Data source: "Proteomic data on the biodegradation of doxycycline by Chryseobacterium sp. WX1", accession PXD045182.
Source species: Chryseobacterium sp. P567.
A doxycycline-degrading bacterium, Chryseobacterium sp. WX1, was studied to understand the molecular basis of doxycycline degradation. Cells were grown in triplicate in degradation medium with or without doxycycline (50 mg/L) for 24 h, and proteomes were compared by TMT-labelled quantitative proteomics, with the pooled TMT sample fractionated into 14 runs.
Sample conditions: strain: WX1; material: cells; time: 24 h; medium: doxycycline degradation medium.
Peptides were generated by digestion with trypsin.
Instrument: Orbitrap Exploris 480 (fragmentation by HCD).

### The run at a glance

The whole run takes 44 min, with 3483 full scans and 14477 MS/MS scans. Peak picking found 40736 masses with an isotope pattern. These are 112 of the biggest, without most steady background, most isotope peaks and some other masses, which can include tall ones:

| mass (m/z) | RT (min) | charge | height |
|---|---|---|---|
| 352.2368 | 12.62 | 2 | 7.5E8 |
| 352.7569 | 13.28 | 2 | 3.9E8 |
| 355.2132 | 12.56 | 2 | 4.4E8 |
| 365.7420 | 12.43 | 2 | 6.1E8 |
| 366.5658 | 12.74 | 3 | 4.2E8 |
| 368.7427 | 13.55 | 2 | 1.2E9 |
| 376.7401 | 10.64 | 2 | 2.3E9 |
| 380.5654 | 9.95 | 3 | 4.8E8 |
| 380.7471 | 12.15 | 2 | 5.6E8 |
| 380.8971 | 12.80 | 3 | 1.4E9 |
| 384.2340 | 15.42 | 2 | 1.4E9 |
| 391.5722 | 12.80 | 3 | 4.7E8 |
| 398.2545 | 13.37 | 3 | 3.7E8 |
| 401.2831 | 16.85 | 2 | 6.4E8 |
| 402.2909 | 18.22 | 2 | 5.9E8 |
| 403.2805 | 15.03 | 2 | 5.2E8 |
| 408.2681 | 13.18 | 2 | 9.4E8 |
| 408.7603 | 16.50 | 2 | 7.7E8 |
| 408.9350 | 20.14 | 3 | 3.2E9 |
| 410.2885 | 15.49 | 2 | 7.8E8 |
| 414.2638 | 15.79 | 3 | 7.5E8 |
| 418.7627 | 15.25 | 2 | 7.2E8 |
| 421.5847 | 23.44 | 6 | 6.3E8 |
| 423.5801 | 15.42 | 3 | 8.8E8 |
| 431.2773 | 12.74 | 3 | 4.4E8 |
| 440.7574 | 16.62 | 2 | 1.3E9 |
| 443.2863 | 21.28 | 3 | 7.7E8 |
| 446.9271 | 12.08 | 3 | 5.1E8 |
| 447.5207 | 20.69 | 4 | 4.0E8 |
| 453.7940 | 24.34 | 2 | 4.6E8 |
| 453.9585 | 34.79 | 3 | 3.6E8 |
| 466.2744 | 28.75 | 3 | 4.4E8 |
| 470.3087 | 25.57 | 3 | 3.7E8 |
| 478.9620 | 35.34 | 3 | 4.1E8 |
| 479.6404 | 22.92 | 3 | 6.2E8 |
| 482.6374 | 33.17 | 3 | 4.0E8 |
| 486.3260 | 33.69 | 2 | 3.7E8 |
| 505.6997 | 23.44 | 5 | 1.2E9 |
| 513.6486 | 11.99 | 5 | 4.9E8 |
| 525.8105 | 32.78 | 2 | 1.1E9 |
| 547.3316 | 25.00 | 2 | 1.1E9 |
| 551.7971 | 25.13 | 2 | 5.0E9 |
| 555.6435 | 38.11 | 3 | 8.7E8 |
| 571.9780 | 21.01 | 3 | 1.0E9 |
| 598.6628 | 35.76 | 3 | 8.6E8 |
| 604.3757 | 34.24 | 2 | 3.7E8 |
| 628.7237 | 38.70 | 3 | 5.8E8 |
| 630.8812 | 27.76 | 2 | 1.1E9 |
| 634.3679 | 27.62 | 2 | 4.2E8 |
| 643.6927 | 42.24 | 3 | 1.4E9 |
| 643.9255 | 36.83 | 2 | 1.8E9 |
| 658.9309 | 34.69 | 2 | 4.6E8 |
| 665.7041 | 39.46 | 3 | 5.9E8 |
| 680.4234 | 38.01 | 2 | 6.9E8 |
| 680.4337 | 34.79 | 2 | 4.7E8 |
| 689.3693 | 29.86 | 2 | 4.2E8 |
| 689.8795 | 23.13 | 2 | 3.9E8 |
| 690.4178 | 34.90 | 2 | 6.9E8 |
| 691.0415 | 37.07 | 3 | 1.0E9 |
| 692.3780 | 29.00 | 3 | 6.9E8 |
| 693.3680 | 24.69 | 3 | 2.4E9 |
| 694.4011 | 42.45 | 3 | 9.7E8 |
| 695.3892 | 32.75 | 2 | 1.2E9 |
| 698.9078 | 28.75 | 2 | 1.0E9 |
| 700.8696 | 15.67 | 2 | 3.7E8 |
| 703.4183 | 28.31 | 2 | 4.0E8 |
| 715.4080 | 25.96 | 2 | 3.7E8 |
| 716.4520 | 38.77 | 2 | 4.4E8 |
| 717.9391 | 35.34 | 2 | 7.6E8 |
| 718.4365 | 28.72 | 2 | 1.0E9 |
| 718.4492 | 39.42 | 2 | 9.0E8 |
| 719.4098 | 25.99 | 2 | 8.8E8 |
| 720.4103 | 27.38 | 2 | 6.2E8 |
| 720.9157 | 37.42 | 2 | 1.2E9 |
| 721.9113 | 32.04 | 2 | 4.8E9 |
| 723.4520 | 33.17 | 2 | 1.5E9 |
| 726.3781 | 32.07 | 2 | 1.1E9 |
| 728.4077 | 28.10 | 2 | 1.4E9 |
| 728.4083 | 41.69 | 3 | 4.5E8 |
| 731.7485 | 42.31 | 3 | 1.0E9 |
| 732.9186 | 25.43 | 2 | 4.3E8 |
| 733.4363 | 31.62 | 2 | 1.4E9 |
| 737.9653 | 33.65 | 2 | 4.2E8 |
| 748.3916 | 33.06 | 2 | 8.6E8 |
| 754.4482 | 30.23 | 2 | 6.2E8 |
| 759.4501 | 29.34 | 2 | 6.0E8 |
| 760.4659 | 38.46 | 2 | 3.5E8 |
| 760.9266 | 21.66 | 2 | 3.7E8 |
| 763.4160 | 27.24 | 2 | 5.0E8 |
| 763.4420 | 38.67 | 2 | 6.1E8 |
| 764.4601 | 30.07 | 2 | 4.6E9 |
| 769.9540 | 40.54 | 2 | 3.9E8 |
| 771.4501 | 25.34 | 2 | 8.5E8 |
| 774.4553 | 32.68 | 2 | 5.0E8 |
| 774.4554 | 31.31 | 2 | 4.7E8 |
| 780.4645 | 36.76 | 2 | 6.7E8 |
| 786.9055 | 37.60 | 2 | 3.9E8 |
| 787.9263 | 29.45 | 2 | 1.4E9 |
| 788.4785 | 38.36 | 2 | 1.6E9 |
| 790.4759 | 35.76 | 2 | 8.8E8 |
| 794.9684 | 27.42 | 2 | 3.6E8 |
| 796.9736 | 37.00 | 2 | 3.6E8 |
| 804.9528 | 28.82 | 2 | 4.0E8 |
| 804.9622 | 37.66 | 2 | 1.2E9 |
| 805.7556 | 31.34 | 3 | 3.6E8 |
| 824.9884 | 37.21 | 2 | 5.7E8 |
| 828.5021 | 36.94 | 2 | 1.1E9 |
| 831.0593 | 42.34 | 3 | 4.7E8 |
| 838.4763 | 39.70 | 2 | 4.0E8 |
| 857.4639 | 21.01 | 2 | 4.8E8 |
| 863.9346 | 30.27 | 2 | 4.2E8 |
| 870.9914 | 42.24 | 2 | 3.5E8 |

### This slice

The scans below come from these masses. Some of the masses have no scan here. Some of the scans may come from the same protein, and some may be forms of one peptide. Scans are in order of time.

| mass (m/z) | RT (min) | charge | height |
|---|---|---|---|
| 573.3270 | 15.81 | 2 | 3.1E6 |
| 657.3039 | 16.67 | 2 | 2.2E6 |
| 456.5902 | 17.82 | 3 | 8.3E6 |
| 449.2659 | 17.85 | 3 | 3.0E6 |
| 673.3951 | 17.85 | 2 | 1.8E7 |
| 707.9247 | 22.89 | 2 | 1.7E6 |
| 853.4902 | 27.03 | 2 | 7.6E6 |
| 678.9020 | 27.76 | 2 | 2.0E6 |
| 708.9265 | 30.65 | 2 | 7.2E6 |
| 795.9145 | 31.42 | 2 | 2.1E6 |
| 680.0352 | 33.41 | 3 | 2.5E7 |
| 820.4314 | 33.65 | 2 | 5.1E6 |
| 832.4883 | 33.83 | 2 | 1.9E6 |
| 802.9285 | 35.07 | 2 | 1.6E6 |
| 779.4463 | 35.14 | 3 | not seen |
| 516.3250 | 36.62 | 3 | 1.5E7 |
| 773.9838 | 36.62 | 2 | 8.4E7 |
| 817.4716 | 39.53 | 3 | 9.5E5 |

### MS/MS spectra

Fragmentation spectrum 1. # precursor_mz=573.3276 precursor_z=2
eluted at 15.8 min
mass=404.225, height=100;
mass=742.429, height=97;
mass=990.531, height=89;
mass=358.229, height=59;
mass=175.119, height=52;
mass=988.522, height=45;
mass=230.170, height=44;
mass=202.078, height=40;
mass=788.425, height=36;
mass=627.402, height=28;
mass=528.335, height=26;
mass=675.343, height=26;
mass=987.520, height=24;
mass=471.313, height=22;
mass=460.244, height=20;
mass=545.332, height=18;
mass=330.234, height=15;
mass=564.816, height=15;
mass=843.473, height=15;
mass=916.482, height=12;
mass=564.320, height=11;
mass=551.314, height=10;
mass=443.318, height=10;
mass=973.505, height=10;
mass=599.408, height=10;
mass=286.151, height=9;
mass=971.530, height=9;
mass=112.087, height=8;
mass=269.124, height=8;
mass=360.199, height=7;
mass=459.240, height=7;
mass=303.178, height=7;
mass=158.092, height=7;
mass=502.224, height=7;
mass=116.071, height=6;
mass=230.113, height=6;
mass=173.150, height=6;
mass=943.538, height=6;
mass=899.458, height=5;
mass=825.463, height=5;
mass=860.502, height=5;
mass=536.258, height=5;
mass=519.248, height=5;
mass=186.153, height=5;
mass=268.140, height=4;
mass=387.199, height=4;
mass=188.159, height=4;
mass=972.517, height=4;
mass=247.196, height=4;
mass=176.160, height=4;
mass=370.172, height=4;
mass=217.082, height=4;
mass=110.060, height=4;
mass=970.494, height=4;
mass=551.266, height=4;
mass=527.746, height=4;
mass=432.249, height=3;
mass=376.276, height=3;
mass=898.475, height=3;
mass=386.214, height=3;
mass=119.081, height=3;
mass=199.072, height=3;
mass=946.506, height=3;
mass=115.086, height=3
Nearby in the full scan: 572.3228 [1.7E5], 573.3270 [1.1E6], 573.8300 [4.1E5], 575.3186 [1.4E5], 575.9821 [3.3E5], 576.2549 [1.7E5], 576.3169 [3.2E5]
Suggested sequence: (+229.16)-QIGVDTQR [99%]
Protein: Insulinase family protein (EU348_15445, A0A411DQ58, Chryseobacterium indologenes)
Interpreted peaks: 112.087 imm R-NH3, 158.092 y1-NH3, 175.119 y1, 199.072 internal DT-H2O, 217.082 internal DT, 230.113 internal TQ, 230.170 cleaved tag, 286.151 y2-NH3, 303.178 y2, 330.234 a1, 358.229 b1, 386.214 y3-H2O, 387.199 y3-NH3, 404.225 y3, 443.318 a2, 471.313 b2, 502.224 y4-NH3, 519.248 y4, 528.335 b3, 564.320 p-H2O++, 564.816 p-NH3++, 599.408 a4, 627.402 b4, 675.343 y6, 742.429 b5, 788.425 y7, 825.463 b6-H2O, 843.473 b6, 943.538 a7, 971.530 b7

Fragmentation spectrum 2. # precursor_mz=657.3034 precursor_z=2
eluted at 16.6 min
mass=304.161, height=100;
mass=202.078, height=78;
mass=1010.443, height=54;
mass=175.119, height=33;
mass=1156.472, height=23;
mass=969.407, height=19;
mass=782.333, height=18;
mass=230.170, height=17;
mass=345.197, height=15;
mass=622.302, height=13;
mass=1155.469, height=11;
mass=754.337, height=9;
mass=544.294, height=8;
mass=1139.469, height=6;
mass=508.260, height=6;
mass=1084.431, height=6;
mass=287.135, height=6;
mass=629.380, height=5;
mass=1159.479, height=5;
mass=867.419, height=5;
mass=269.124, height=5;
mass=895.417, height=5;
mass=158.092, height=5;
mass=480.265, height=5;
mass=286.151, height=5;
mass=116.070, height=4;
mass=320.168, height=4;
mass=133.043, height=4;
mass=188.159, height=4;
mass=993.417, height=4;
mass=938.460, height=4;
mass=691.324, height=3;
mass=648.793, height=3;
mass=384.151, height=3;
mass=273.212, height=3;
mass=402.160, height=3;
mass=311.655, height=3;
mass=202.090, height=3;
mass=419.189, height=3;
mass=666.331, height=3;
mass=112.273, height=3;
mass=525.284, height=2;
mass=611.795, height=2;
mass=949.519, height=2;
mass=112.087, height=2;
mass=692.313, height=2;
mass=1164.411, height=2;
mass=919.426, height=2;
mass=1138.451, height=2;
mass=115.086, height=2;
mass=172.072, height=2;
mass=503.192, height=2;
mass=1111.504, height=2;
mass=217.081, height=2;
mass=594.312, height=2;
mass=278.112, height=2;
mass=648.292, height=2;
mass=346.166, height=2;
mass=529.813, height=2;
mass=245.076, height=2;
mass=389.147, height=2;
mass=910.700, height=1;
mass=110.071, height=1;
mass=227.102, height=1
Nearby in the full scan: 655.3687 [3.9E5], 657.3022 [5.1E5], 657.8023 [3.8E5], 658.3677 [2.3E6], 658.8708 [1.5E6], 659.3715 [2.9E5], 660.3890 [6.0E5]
Suggested sequence: (+229.16)-DYNC(+57.02)IDER [99%]
Protein: Pyruvate kinase (pyk, A0A411DI40, Chryseobacterium indologenes)
Interpreted peaks: 112.087 imm R-NH3, 133.043 imm C(cam), 158.092 y1-NH3, 175.119 y1, 217.081 internal DE-CO, 230.170 cleaved tag, 245.076 internal DE, 278.112 internal YN, 286.151 y2-H2O, 287.135 y2-NH3, 304.161 y2, 345.197 b1, 389.147 internal C(+57.02)ID, 402.160 y3-NH3, 419.189 y3, 480.265 a2, 503.192 internal NC(+57.02)ID, 508.260 b2, 594.312 a3, 622.302 b3, 648.292 p-H2O++, 648.793 p-NH3++, 754.337 a4, 782.333 b4, 867.419 a5, 895.417 b5, 969.407 y7, 993.417 b6-NH3, 1010.443 b6

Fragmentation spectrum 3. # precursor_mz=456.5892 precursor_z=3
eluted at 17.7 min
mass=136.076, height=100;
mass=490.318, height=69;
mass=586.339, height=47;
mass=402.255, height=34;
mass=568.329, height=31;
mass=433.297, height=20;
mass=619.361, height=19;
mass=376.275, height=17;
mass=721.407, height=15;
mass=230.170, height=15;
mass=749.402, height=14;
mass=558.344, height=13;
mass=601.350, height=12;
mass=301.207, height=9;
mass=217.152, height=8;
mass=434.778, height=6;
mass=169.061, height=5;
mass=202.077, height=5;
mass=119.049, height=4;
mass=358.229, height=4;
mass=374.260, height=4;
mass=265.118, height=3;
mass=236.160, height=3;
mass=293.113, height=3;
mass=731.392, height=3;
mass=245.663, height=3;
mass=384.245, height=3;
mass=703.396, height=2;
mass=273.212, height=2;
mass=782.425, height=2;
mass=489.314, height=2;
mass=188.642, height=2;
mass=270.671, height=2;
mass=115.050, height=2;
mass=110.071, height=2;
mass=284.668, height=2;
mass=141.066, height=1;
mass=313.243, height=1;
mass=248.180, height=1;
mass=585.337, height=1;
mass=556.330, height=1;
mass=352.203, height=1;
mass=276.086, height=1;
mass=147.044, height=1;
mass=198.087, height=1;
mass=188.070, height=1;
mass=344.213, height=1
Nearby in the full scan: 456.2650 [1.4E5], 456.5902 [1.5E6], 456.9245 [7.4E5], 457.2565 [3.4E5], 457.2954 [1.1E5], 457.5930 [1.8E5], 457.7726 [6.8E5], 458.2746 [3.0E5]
Suggested sequence: (+229.16)-ATPSYEGGK(+229.16) [99%]
Protein: Pyruvate kinase (pyk, A0A411DI40, Chryseobacterium indologenes)
Interpreted peaks: 115.050 internal GG, 136.076 imm Y, 188.642 y1++, 217.152 y2++, 230.170 cleaved tag, 245.663 y3++, 265.118 internal YE-CO, 273.212 a1, 293.113 internal YE, 301.207 b1, 374.260 a2, 376.275 y1, 384.245 b2-H2O, 402.255 b2, 433.297 y2, 490.318 y3, 558.344 a4, 568.329 b4-H2O, 586.339 b4, 601.350 y4-H2O, 619.361 y4, 721.407 a5, 731.392 b5-H2O, 749.402 b5, 782.425 y5

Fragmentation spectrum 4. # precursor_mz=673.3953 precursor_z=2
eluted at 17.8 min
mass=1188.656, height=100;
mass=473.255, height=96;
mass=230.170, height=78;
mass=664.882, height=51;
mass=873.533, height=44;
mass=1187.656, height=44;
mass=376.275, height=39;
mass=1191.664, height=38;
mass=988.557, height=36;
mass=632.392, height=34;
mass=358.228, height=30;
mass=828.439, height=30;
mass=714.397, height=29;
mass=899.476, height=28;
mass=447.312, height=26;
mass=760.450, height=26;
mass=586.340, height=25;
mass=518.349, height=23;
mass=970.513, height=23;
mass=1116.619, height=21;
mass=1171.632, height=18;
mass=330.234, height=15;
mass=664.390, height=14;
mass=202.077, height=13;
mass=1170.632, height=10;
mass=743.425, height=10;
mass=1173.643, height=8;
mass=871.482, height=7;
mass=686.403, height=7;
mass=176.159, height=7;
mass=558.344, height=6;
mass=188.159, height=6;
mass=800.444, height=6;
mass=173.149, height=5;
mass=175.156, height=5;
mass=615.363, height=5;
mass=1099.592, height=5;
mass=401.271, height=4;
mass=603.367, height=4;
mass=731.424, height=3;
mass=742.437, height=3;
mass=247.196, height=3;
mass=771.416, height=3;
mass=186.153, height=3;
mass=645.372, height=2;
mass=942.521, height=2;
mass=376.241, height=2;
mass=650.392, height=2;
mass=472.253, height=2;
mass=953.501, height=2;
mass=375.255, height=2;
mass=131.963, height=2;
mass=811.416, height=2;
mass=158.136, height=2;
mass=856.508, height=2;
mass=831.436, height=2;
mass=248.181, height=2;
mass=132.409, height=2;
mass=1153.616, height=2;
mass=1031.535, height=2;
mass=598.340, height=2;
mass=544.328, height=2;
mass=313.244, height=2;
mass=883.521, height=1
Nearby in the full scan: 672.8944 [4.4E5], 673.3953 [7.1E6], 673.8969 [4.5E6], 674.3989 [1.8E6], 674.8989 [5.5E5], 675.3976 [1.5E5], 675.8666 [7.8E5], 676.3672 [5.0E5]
Suggested sequence: (+229.16)-QDLQNAAK(+229.16) [95%]; (+229.16)-QDIQNAAK(+229.16) [5%]
Protein: Insulinase family protein (EU348_15445, A0A411DQ58, Chryseobacterium indologenes)
Interpreted peaks, taking the likeliest candidate: 230.170 cleaved tag, 330.234 a1, 358.228 b1, 376.275 y1, 447.312 y2, 473.255 b2, 518.349 y3, 558.344 a3, 586.340 b3, 615.363 y4-NH3, 632.392 y4, 664.390 p-H2O++, 664.882 p-NH3++, 686.403 a4, 714.397 b4, 743.425 y5-NH3, 760.450 y5, 800.444 a5, 811.416 b5-NH3, 828.439 b5, 856.508 y6-NH3, 871.482 a6, 873.533 y6, 899.476 b6, 942.521 a7, 970.513 b7, 988.557 y7

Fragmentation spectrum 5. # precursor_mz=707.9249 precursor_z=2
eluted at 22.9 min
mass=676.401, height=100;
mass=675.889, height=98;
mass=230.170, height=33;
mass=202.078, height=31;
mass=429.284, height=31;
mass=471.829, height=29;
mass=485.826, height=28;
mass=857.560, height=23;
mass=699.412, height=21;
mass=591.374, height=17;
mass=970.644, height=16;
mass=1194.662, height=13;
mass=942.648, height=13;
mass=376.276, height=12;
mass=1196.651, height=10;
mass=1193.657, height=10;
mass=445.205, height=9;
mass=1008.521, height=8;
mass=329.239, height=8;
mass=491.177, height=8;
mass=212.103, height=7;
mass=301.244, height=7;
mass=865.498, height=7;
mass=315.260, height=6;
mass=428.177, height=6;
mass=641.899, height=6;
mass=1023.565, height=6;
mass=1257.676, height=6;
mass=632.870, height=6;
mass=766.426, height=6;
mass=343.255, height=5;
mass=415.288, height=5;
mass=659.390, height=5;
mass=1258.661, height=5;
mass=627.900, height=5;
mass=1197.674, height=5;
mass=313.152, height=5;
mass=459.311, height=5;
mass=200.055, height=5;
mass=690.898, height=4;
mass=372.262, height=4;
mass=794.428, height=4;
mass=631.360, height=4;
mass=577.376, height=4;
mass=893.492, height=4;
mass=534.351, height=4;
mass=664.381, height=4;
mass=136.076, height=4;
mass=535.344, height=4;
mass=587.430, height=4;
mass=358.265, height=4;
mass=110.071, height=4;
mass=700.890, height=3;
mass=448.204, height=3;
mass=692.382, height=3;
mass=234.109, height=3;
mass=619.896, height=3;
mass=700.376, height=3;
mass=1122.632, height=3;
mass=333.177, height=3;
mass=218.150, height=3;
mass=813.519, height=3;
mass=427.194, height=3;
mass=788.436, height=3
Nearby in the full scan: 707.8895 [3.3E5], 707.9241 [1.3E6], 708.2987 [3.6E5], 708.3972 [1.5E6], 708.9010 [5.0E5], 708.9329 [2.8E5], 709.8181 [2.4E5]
Suggested sequence: (+229.16)-K(+229.16)GVNLPNTN [99%]
Protein: Pyruvate kinase (pyk, A0A411DI40, Chryseobacterium indologenes)
Interpreted peaks: 230.170 cleaved tag, 234.109 y2, 313.152 internal PNT, 427.194 y4-H2O, 428.177 y4-NH3, 429.284 b4++, 445.205 y4, 485.826 b5++, 534.351 b6++, 587.430 b1, 591.374 b7++, 641.899 b8++, 699.412 p-NH3++, 857.560 b4, 942.648 a5, 970.644 b5

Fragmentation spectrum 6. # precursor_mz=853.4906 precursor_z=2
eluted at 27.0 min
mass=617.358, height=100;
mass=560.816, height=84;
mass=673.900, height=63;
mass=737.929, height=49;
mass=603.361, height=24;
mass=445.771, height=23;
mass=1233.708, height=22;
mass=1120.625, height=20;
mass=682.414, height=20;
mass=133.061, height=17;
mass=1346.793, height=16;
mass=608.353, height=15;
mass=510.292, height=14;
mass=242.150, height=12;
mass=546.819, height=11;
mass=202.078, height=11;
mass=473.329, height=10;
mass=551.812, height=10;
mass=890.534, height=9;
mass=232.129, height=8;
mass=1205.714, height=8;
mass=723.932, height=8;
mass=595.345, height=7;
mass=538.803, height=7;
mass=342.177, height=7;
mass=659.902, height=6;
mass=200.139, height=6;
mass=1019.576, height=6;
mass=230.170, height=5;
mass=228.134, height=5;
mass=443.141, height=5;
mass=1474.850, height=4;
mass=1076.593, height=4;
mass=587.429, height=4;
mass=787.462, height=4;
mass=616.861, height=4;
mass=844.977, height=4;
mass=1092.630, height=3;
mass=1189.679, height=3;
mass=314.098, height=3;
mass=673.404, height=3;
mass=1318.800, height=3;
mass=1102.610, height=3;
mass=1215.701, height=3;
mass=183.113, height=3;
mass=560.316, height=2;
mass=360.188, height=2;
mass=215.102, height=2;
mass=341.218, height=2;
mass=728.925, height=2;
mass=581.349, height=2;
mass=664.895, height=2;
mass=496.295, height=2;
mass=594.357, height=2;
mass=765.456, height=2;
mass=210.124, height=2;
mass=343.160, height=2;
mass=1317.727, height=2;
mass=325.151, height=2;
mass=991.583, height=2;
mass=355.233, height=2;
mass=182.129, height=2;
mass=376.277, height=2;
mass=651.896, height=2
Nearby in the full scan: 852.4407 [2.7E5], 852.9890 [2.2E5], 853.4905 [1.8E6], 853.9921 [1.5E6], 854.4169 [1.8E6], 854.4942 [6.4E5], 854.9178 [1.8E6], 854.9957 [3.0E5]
Suggested sequence: (+229.16)-K(+229.16)STDETIIQVN [99%]
Protein: Pyruvate kinase (pyk, A0A411DI40, Chryseobacterium indologenes)
Interpreted peaks: 133.061 y1, 200.139 internal QV-CO, 215.102 y2-NH3, 228.134 internal QV, 230.170 cleaved tag, 232.129 y2, 242.150 internal IQ, 341.218 internal IQV, 342.177 y3-H2O, 343.160 y3-NH3, 355.233 internal IIQ, 360.188 y3, 510.292 b5++, 551.812 b6-H2O++, 560.816 b6++, 587.429 b1, 608.353 b7-H2O++, 617.358 b7++, 664.895 b8-H2O++, 673.900 b8++, 728.925 b9-H2O++, 737.929 b9++, 787.462 b10++, 844.977 p-NH3++, 890.534 b4, 991.583 a5, 1019.576 b5, 1092.630 a6, 1102.610 b6-H2O, 1120.625 b6, 1205.714 a7, 1215.701 b7-H2O, 1233.708 b7, 1318.800 a8, 1346.793 b8, 1474.850 b9

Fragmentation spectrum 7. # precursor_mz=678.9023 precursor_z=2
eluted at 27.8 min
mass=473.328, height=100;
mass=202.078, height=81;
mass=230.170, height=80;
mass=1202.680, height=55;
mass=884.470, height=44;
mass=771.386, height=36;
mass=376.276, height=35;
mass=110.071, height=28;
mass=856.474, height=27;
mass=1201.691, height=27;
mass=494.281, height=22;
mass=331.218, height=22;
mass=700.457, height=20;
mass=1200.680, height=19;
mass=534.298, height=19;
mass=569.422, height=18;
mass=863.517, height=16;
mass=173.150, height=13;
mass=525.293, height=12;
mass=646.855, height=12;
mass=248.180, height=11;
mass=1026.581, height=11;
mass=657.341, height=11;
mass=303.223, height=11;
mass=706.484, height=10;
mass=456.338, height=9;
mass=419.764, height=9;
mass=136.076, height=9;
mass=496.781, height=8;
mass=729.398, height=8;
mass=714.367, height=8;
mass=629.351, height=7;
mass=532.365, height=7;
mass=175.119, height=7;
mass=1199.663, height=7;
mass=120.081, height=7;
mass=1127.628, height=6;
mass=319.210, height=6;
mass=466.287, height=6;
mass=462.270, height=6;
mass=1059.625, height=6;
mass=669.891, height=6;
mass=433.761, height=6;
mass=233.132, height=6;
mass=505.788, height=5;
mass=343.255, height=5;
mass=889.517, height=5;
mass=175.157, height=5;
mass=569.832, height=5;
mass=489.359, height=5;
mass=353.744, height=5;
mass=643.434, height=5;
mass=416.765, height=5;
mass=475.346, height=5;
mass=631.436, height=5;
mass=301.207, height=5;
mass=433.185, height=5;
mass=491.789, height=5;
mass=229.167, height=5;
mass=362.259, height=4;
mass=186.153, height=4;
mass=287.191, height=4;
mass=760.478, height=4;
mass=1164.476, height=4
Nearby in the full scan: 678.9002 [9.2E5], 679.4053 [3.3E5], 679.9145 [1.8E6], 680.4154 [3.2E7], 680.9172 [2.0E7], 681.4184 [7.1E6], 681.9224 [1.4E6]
Suggested sequence: (+229.16)-TYYGGIPK(+229.16) [99%]
Protein: Insulinase family protein (EU348_15445, A0A411DQ58, Chryseobacterium indologenes)
Interpreted peaks: 136.076 imm Y, 230.170 cleaved tag, 303.223 a1, 331.218 b1, 376.276 y1, 466.287 a2, 473.328 y2, 494.281 b2, 629.351 a3, 643.434 y4, 657.341 b3, 669.891 p-H2O++, 700.457 y5, 714.367 b4, 771.386 b5, 856.474 a6, 863.517 y6, 884.470 b6, 1026.581 y7

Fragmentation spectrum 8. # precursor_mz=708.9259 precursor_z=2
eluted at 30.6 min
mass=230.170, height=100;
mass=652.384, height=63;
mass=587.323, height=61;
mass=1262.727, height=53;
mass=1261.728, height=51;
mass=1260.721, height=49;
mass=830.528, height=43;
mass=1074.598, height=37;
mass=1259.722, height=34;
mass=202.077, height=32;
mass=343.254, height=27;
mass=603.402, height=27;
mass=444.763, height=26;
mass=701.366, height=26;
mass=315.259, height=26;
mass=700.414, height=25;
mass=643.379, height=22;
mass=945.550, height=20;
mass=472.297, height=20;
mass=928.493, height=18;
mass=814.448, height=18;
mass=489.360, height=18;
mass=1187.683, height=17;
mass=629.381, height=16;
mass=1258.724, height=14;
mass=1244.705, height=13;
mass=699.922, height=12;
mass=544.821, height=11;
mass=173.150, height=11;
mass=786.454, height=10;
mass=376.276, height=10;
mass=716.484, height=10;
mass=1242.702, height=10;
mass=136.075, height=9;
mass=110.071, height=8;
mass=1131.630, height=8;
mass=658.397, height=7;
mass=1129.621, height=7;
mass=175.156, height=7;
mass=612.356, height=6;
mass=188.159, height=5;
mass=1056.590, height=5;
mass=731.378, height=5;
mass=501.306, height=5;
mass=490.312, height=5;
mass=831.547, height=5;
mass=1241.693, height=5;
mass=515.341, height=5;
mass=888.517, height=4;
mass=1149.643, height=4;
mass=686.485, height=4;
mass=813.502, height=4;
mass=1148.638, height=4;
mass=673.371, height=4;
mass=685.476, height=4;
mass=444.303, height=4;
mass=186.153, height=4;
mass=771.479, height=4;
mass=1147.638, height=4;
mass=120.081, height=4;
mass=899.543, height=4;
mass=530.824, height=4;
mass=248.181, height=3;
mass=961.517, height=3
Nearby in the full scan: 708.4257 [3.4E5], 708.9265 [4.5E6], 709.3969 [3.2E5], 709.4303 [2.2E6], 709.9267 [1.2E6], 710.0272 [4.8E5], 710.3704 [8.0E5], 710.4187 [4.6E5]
Suggested sequence: (+229.16)-IEN(+0.98)NINK(+229.16)I [99%]
Protein: a variant or close relative of L-lysine-epsilon aminotransferase (EU348_22120, A0A411DTT3, Chryseobacterium indologenes)
Interpreted peaks: 230.170 cleaved tag, 315.259 a1, 343.254 b1, 444.303 a2, 472.297 b2, 489.360 y2, 587.323 b3, 603.402 y3, 643.379 b7++, 673.371 a4, 699.922 p-H2O++, 700.414 p-NH3++, 701.366 b4, 716.484 y4, 786.454 a5, 813.502 y5-NH3, 814.448 b5, 830.528 y5, 928.493 b6, 945.550 y6, 1056.590 y7-H2O, 1074.598 y7

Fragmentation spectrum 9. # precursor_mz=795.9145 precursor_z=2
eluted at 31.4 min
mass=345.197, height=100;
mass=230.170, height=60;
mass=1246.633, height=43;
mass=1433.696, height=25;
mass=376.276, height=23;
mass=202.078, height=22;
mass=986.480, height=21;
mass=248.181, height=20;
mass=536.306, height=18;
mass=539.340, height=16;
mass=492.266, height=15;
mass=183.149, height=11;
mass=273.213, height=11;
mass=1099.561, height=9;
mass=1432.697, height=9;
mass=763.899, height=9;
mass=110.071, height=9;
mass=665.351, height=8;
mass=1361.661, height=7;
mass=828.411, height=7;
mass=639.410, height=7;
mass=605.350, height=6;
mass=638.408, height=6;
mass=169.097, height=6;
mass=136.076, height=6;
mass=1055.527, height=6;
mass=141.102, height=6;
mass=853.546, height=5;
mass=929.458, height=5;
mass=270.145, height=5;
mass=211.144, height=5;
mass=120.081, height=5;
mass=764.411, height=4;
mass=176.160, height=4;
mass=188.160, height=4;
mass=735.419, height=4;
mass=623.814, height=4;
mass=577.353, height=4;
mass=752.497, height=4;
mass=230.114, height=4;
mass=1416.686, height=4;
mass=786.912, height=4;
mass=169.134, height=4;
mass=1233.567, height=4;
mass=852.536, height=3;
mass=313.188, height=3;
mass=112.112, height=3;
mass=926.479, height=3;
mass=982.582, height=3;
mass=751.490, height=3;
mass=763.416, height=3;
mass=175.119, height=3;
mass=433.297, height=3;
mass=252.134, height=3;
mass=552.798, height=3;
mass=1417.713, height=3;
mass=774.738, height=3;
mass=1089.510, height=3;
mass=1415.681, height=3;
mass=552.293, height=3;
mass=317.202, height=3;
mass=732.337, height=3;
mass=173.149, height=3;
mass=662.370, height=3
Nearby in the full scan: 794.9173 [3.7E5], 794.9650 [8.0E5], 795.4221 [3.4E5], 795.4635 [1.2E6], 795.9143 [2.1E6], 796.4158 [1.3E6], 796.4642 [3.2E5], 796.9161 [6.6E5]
Suggested sequence: (+229.16)-N(+0.98)FIGTYEC(+57.02)K(+229.16) [99%]
Protein: Transcriptional regulator MraZ (mraZ, A0A411DSC0, Chryseobacterium indologenes)
Interpreted peaks: 120.081 imm F, 136.076 imm Y, 230.170 cleaved tag, 317.202 a1, 345.197 b1, 376.276 y1, 492.266 b2, 536.306 y2, 577.353 a3, 605.350 b3, 623.814 y8++, 662.370 b4, 665.351 y3, 735.419 a5, 763.416 b5, 786.912 p-H2O++, 828.411 y4, 926.479 b6, 929.458 y5, 986.480 y6, 1055.527 b7, 1099.561 y7, 1246.633 y8

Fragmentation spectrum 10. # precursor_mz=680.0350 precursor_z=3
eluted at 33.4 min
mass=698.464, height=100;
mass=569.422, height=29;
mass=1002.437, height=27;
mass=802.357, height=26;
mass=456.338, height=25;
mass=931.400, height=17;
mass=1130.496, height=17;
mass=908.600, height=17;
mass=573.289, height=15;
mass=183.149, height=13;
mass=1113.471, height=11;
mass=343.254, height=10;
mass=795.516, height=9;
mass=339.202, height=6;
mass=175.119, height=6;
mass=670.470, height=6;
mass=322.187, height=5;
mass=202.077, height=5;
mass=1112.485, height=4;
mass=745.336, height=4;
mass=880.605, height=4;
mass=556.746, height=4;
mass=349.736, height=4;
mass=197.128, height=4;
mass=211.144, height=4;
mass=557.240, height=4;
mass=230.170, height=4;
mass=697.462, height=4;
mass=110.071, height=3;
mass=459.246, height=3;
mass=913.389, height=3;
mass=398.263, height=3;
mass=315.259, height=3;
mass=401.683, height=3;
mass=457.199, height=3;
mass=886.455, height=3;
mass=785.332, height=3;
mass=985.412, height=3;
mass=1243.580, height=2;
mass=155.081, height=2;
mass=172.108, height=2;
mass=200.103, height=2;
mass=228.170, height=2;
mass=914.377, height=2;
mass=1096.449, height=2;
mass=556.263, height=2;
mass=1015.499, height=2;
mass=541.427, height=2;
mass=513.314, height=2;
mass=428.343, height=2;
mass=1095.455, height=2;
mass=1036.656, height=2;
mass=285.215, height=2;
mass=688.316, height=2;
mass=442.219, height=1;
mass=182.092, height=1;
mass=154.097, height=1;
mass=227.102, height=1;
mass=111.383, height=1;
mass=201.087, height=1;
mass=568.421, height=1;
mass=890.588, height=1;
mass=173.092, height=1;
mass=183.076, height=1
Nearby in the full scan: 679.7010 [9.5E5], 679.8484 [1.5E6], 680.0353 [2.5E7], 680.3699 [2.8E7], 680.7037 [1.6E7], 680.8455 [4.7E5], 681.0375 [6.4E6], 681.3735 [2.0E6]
Suggested sequence: (+229.16)-IIIEPIQAEGGDNHFR [99%]
Protein: L-lysine-epsilon aminotransferase (EU348_22120, A0A411DTT3, Chryseobacterium indologenes)
Interpreted peaks: 110.071 imm H, 172.108 internal QA-CO, 173.092 internal AE-CO, 175.119 y1, 183.076 internal AE-H2O, 183.149 internal PI-CO, 200.103 internal QA, 201.087 internal AE, 211.144 internal PI, 227.102 internal EP, 230.170 cleaved tag, 315.259 a1, 322.187 y2, 339.202 internal PIQ, 343.254 b1, 401.683 y7++, 428.343 a2, 442.219 y3-NH3, 456.338 b2, 457.199 y8-H2O++, 459.246 y3, 541.427 a3, 556.263 y4-NH3, 556.746 y10-H2O++, 557.240 y10-NH3++, 569.422 b3, 573.289 y4, 670.470 a4, 688.316 y5, 698.464 b4, 745.336 y6, 785.332 y7-NH3, 795.516 b5, 802.357 y7, 880.605 a6, 890.588 b6-H2O, 908.600 b6, 913.389 y8-H2O, 914.377 y8-NH3, 931.400 y8, 985.412 y9-NH3, 1002.437 y9, 1036.656 b7, 1112.485 y10-H2O, 1113.471 y10-NH3, 1130.496 y10, 1243.580 y11

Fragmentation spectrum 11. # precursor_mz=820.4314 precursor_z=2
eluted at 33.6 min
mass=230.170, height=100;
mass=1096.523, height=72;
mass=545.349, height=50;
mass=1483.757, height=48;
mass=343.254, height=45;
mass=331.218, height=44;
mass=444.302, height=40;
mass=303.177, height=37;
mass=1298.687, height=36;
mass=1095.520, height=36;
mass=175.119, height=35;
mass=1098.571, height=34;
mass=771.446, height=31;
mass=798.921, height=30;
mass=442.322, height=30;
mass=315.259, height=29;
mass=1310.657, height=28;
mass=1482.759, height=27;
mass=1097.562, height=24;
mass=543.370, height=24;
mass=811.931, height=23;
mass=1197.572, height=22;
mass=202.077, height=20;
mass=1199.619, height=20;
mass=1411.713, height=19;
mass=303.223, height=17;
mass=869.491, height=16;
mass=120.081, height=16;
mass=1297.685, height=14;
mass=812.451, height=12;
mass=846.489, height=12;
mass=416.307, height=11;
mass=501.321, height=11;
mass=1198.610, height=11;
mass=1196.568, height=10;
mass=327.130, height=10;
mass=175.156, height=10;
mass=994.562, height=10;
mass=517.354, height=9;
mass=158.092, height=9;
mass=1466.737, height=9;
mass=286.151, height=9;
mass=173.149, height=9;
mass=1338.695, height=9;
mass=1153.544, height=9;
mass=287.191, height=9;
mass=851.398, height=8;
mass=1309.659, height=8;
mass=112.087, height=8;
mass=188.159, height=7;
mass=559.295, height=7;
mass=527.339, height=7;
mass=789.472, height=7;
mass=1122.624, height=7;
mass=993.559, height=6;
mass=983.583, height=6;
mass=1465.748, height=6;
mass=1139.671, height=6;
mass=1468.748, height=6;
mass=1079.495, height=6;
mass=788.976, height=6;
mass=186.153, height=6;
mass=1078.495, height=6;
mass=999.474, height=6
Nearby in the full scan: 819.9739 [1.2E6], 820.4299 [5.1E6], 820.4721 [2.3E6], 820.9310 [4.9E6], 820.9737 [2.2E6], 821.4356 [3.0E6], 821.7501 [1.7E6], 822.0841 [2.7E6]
Suggested sequence: (+229.16)-TLTPFGFQSEQR [99%]
Protein: S9 family peptidase (EU348_21520, A0A411DTD5, Chryseobacterium indologenes)
Interpreted peaks: 112.087 imm R-NH3, 120.081 imm F, 158.092 y1-NH3, 175.119 y1, 230.170 cleaved tag, 286.151 y2-NH3, 303.177 y2, 303.223 a1, 331.218 b1, 416.307 a2, 444.302 b2, 517.354 a3, 527.339 b3-H2O, 545.349 b3, 789.472 b5, 846.489 b6, 851.398 y7, 993.559 b7, 1078.495 y9-NH3, 1079.495 y9-NH3 isotope, 1095.520 y9, 1196.568 y10, 1309.659 y11, 1465.748 b11

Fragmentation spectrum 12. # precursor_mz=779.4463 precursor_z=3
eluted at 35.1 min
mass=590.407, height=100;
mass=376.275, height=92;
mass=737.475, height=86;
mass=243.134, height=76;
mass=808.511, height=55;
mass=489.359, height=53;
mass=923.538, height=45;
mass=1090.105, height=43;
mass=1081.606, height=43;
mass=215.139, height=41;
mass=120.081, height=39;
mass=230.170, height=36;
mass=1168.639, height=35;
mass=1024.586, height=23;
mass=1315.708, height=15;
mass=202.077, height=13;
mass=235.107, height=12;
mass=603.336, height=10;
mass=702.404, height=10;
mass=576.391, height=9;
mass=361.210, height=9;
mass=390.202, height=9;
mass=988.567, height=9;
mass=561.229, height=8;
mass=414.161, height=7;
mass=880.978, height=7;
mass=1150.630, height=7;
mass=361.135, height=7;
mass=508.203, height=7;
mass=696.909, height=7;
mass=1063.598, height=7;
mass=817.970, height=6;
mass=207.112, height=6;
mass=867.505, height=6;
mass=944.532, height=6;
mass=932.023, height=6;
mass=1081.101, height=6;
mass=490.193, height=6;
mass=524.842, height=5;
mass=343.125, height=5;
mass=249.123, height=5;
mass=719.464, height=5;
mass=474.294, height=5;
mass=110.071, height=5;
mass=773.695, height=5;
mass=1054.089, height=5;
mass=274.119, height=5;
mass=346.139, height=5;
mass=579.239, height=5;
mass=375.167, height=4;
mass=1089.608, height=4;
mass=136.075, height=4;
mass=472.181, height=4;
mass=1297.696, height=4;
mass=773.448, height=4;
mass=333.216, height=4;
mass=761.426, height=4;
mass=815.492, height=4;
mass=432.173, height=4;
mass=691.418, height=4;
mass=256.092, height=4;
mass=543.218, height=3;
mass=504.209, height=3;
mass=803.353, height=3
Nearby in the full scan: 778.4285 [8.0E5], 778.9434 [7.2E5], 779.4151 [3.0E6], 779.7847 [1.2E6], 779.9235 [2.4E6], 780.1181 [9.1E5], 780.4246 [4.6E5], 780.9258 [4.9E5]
Suggested sequence: (+229.16)-MLEVIETNEK(+229.16)DTVK(+229.16) [99%]
Protein: Pyruvate kinase (pyk, A0A411DI40, Chryseobacterium indologenes)
Interpreted peaks: 230.170 cleaved tag, 333.216 a1, 361.210 b1, 376.275 y1, 474.294 b2, 524.842 y5++, 576.391 y3, 603.336 b3, 691.418 y4, 696.909 y8++, 702.404 b4, 761.426 y9++, 773.448 p-H2O+++, 815.492 b5, 817.970 y10++, 867.505 y11++, 880.978 b11++, 932.023 y12++, 944.532 b6, 988.567 y13++

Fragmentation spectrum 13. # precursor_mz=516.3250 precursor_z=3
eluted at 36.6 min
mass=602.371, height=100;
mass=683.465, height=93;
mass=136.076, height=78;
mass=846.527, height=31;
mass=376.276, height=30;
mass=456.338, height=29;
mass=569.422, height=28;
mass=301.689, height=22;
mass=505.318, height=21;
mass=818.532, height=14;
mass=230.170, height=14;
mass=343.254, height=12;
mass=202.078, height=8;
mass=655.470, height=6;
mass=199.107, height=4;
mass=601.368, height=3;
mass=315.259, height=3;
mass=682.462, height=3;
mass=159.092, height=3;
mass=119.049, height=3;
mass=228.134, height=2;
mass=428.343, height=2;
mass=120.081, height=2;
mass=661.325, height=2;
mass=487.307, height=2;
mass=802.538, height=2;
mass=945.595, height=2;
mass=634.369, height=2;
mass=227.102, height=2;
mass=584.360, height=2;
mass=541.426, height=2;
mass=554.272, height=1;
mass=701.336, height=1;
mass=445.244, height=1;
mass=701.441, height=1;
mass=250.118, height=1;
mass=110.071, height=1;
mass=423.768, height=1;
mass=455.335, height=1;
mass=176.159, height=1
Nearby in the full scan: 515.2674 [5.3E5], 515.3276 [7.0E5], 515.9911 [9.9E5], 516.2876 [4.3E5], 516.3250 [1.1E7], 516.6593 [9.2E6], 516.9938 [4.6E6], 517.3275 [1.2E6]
Suggested sequence: (+229.16)-IIINYVPEK(+229.16) [99%]
Protein: Insulinase family protein (EU348_15445, A0A411DQ58, Chryseobacterium indologenes)
Interpreted peaks: 136.076 imm Y, 199.107 internal PE-CO, 227.102 internal PE, 228.134 internal IN, 230.170 cleaved tag, 301.689 y3++, 315.259 a1, 343.254 b1, 376.276 y1, 428.343 a2, 456.338 b2, 487.307 y2-H2O, 505.318 y2, 541.426 a3, 569.422 b3, 584.360 y3-H2O, 602.371 y3, 655.470 a4, 683.465 b4, 701.441 y4, 818.532 a5, 846.527 b5, 945.595 b6

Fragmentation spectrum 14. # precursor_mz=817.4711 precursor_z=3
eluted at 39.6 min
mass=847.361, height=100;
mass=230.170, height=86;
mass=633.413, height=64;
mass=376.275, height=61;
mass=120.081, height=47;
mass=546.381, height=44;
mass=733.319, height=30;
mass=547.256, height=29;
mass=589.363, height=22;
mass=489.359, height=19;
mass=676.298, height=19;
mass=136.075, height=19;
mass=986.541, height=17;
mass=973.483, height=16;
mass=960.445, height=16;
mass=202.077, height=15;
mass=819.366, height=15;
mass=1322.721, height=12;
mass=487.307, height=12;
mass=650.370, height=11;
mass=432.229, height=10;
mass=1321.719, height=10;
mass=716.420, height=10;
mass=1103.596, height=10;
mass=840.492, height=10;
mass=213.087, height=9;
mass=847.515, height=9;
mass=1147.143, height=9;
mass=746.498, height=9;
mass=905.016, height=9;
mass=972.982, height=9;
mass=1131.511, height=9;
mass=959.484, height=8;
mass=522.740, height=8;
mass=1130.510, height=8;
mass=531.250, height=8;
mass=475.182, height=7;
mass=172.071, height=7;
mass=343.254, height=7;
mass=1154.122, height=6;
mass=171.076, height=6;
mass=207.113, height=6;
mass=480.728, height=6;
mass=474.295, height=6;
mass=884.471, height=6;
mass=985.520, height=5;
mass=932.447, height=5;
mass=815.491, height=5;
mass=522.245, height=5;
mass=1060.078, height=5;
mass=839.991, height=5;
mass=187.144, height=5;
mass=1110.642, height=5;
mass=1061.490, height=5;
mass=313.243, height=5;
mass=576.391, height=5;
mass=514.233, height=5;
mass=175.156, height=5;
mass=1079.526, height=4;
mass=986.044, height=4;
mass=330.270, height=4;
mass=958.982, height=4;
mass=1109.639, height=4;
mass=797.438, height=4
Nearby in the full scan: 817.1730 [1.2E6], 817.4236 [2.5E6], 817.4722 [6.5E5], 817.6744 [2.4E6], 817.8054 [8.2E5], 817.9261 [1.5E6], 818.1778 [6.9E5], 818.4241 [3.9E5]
Suggested sequence: (+229.16)-LMLEVIETN(+0.98)EK(+229.16)DTVK(+229.16) [65%]
Protein: Pyruvate kinase (pyk, A0A411DI40, Chryseobacterium indologenes), if the peptide is right
Interpreted peaks: 230.170 cleaved tag, 343.254 b1, 376.275 y1, 474.295 b2, 576.391 y3, 589.363 y6++, 716.420 b4, 815.491 b5

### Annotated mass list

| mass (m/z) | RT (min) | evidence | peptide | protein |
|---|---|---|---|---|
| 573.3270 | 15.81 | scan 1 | (+229.16)-QIGVDTQR | Insulinase family protein (A0A411DQ58) |
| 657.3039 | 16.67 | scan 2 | (+229.16)-DYNC(+57.02)IDER | pyk |
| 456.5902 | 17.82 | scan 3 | (+229.16)-ATPSYEGGK(+229.16) | pyk |
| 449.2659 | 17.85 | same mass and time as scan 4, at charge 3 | (+229.16)-QDLQNAAK(+229.16) | Insulinase family protein (A0A411DQ58) |
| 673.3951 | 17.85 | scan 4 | (+229.16)-QDLQNAAK(+229.16) | Insulinase family protein (A0A411DQ58) |
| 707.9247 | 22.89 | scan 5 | (+229.16)-K(+229.16)GVNLPNTN | pyk |
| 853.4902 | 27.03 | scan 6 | (+229.16)-K(+229.16)STDETIIQVN | pyk |
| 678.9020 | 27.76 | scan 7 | (+229.16)-TYYGGIPK(+229.16) | Insulinase family protein (A0A411DQ58) |
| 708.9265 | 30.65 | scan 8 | (+229.16)-IEN(+0.98)NINK(+229.16)I | a variant or close relative of L-lysine-epsilon aminotransferase (A0A411DTT3) |
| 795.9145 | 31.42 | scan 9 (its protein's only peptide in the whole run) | (+229.16)-N(+0.98)FIGTYEC(+57.02)K(+229.16) | mraZ (rests on one peptide) |
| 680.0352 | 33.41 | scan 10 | (+229.16)-IIIEPIQAEGGDNHFR | L-lysine-epsilon aminotransferase (A0A411DTT3) |
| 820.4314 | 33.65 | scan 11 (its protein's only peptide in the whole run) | (+229.16)-TLTPFGFQSEQR | S9 family peptidase (A0A411DTD5) (rests on one peptide) |
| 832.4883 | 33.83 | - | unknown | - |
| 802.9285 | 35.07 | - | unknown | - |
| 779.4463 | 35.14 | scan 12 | (+229.16)-MLEVIETNEK(+229.16)DTVK(+229.16) | pyk |
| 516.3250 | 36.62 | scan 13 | (+229.16)-IIINYVPEK(+229.16) | Insulinase family protein (A0A411DQ58) |
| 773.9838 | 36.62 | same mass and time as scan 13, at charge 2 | (+229.16)-IIINYVPEK(+229.16) | Insulinase family protein (A0A411DQ58) |
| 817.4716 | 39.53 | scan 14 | (+229.16)-LMLEVIETN(+0.98)EK(+229.16)DTVK(+229.16) (uncertain) | pyk, if the peptide is right |

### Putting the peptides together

- Scans 1, 4, 7 and 13: 4 peptides of Insulinase family protein (EU348_15445, A0A411DQ58, Chryseobacterium indologenes). These scans cover residues 136-143, 227-234, 412-419 and 428-436 of its 437 residues.
- Scans 2, 3, 5, 6 and 12: 5 peptides of Pyruvate kinase (pyk, A0A411DI40, Chryseobacterium indologenes). These scans cover residues 132-145, 158-166, 355-362, 434-444 and 464-472 of its 481 residues. Scan 14 may belong here too.
- Scans 8 and 10: 2 peptides of L-lysine-epsilon aminotransferase (EU348_22120, A0A411DTT3, Chryseobacterium indologenes) or of its close relatives.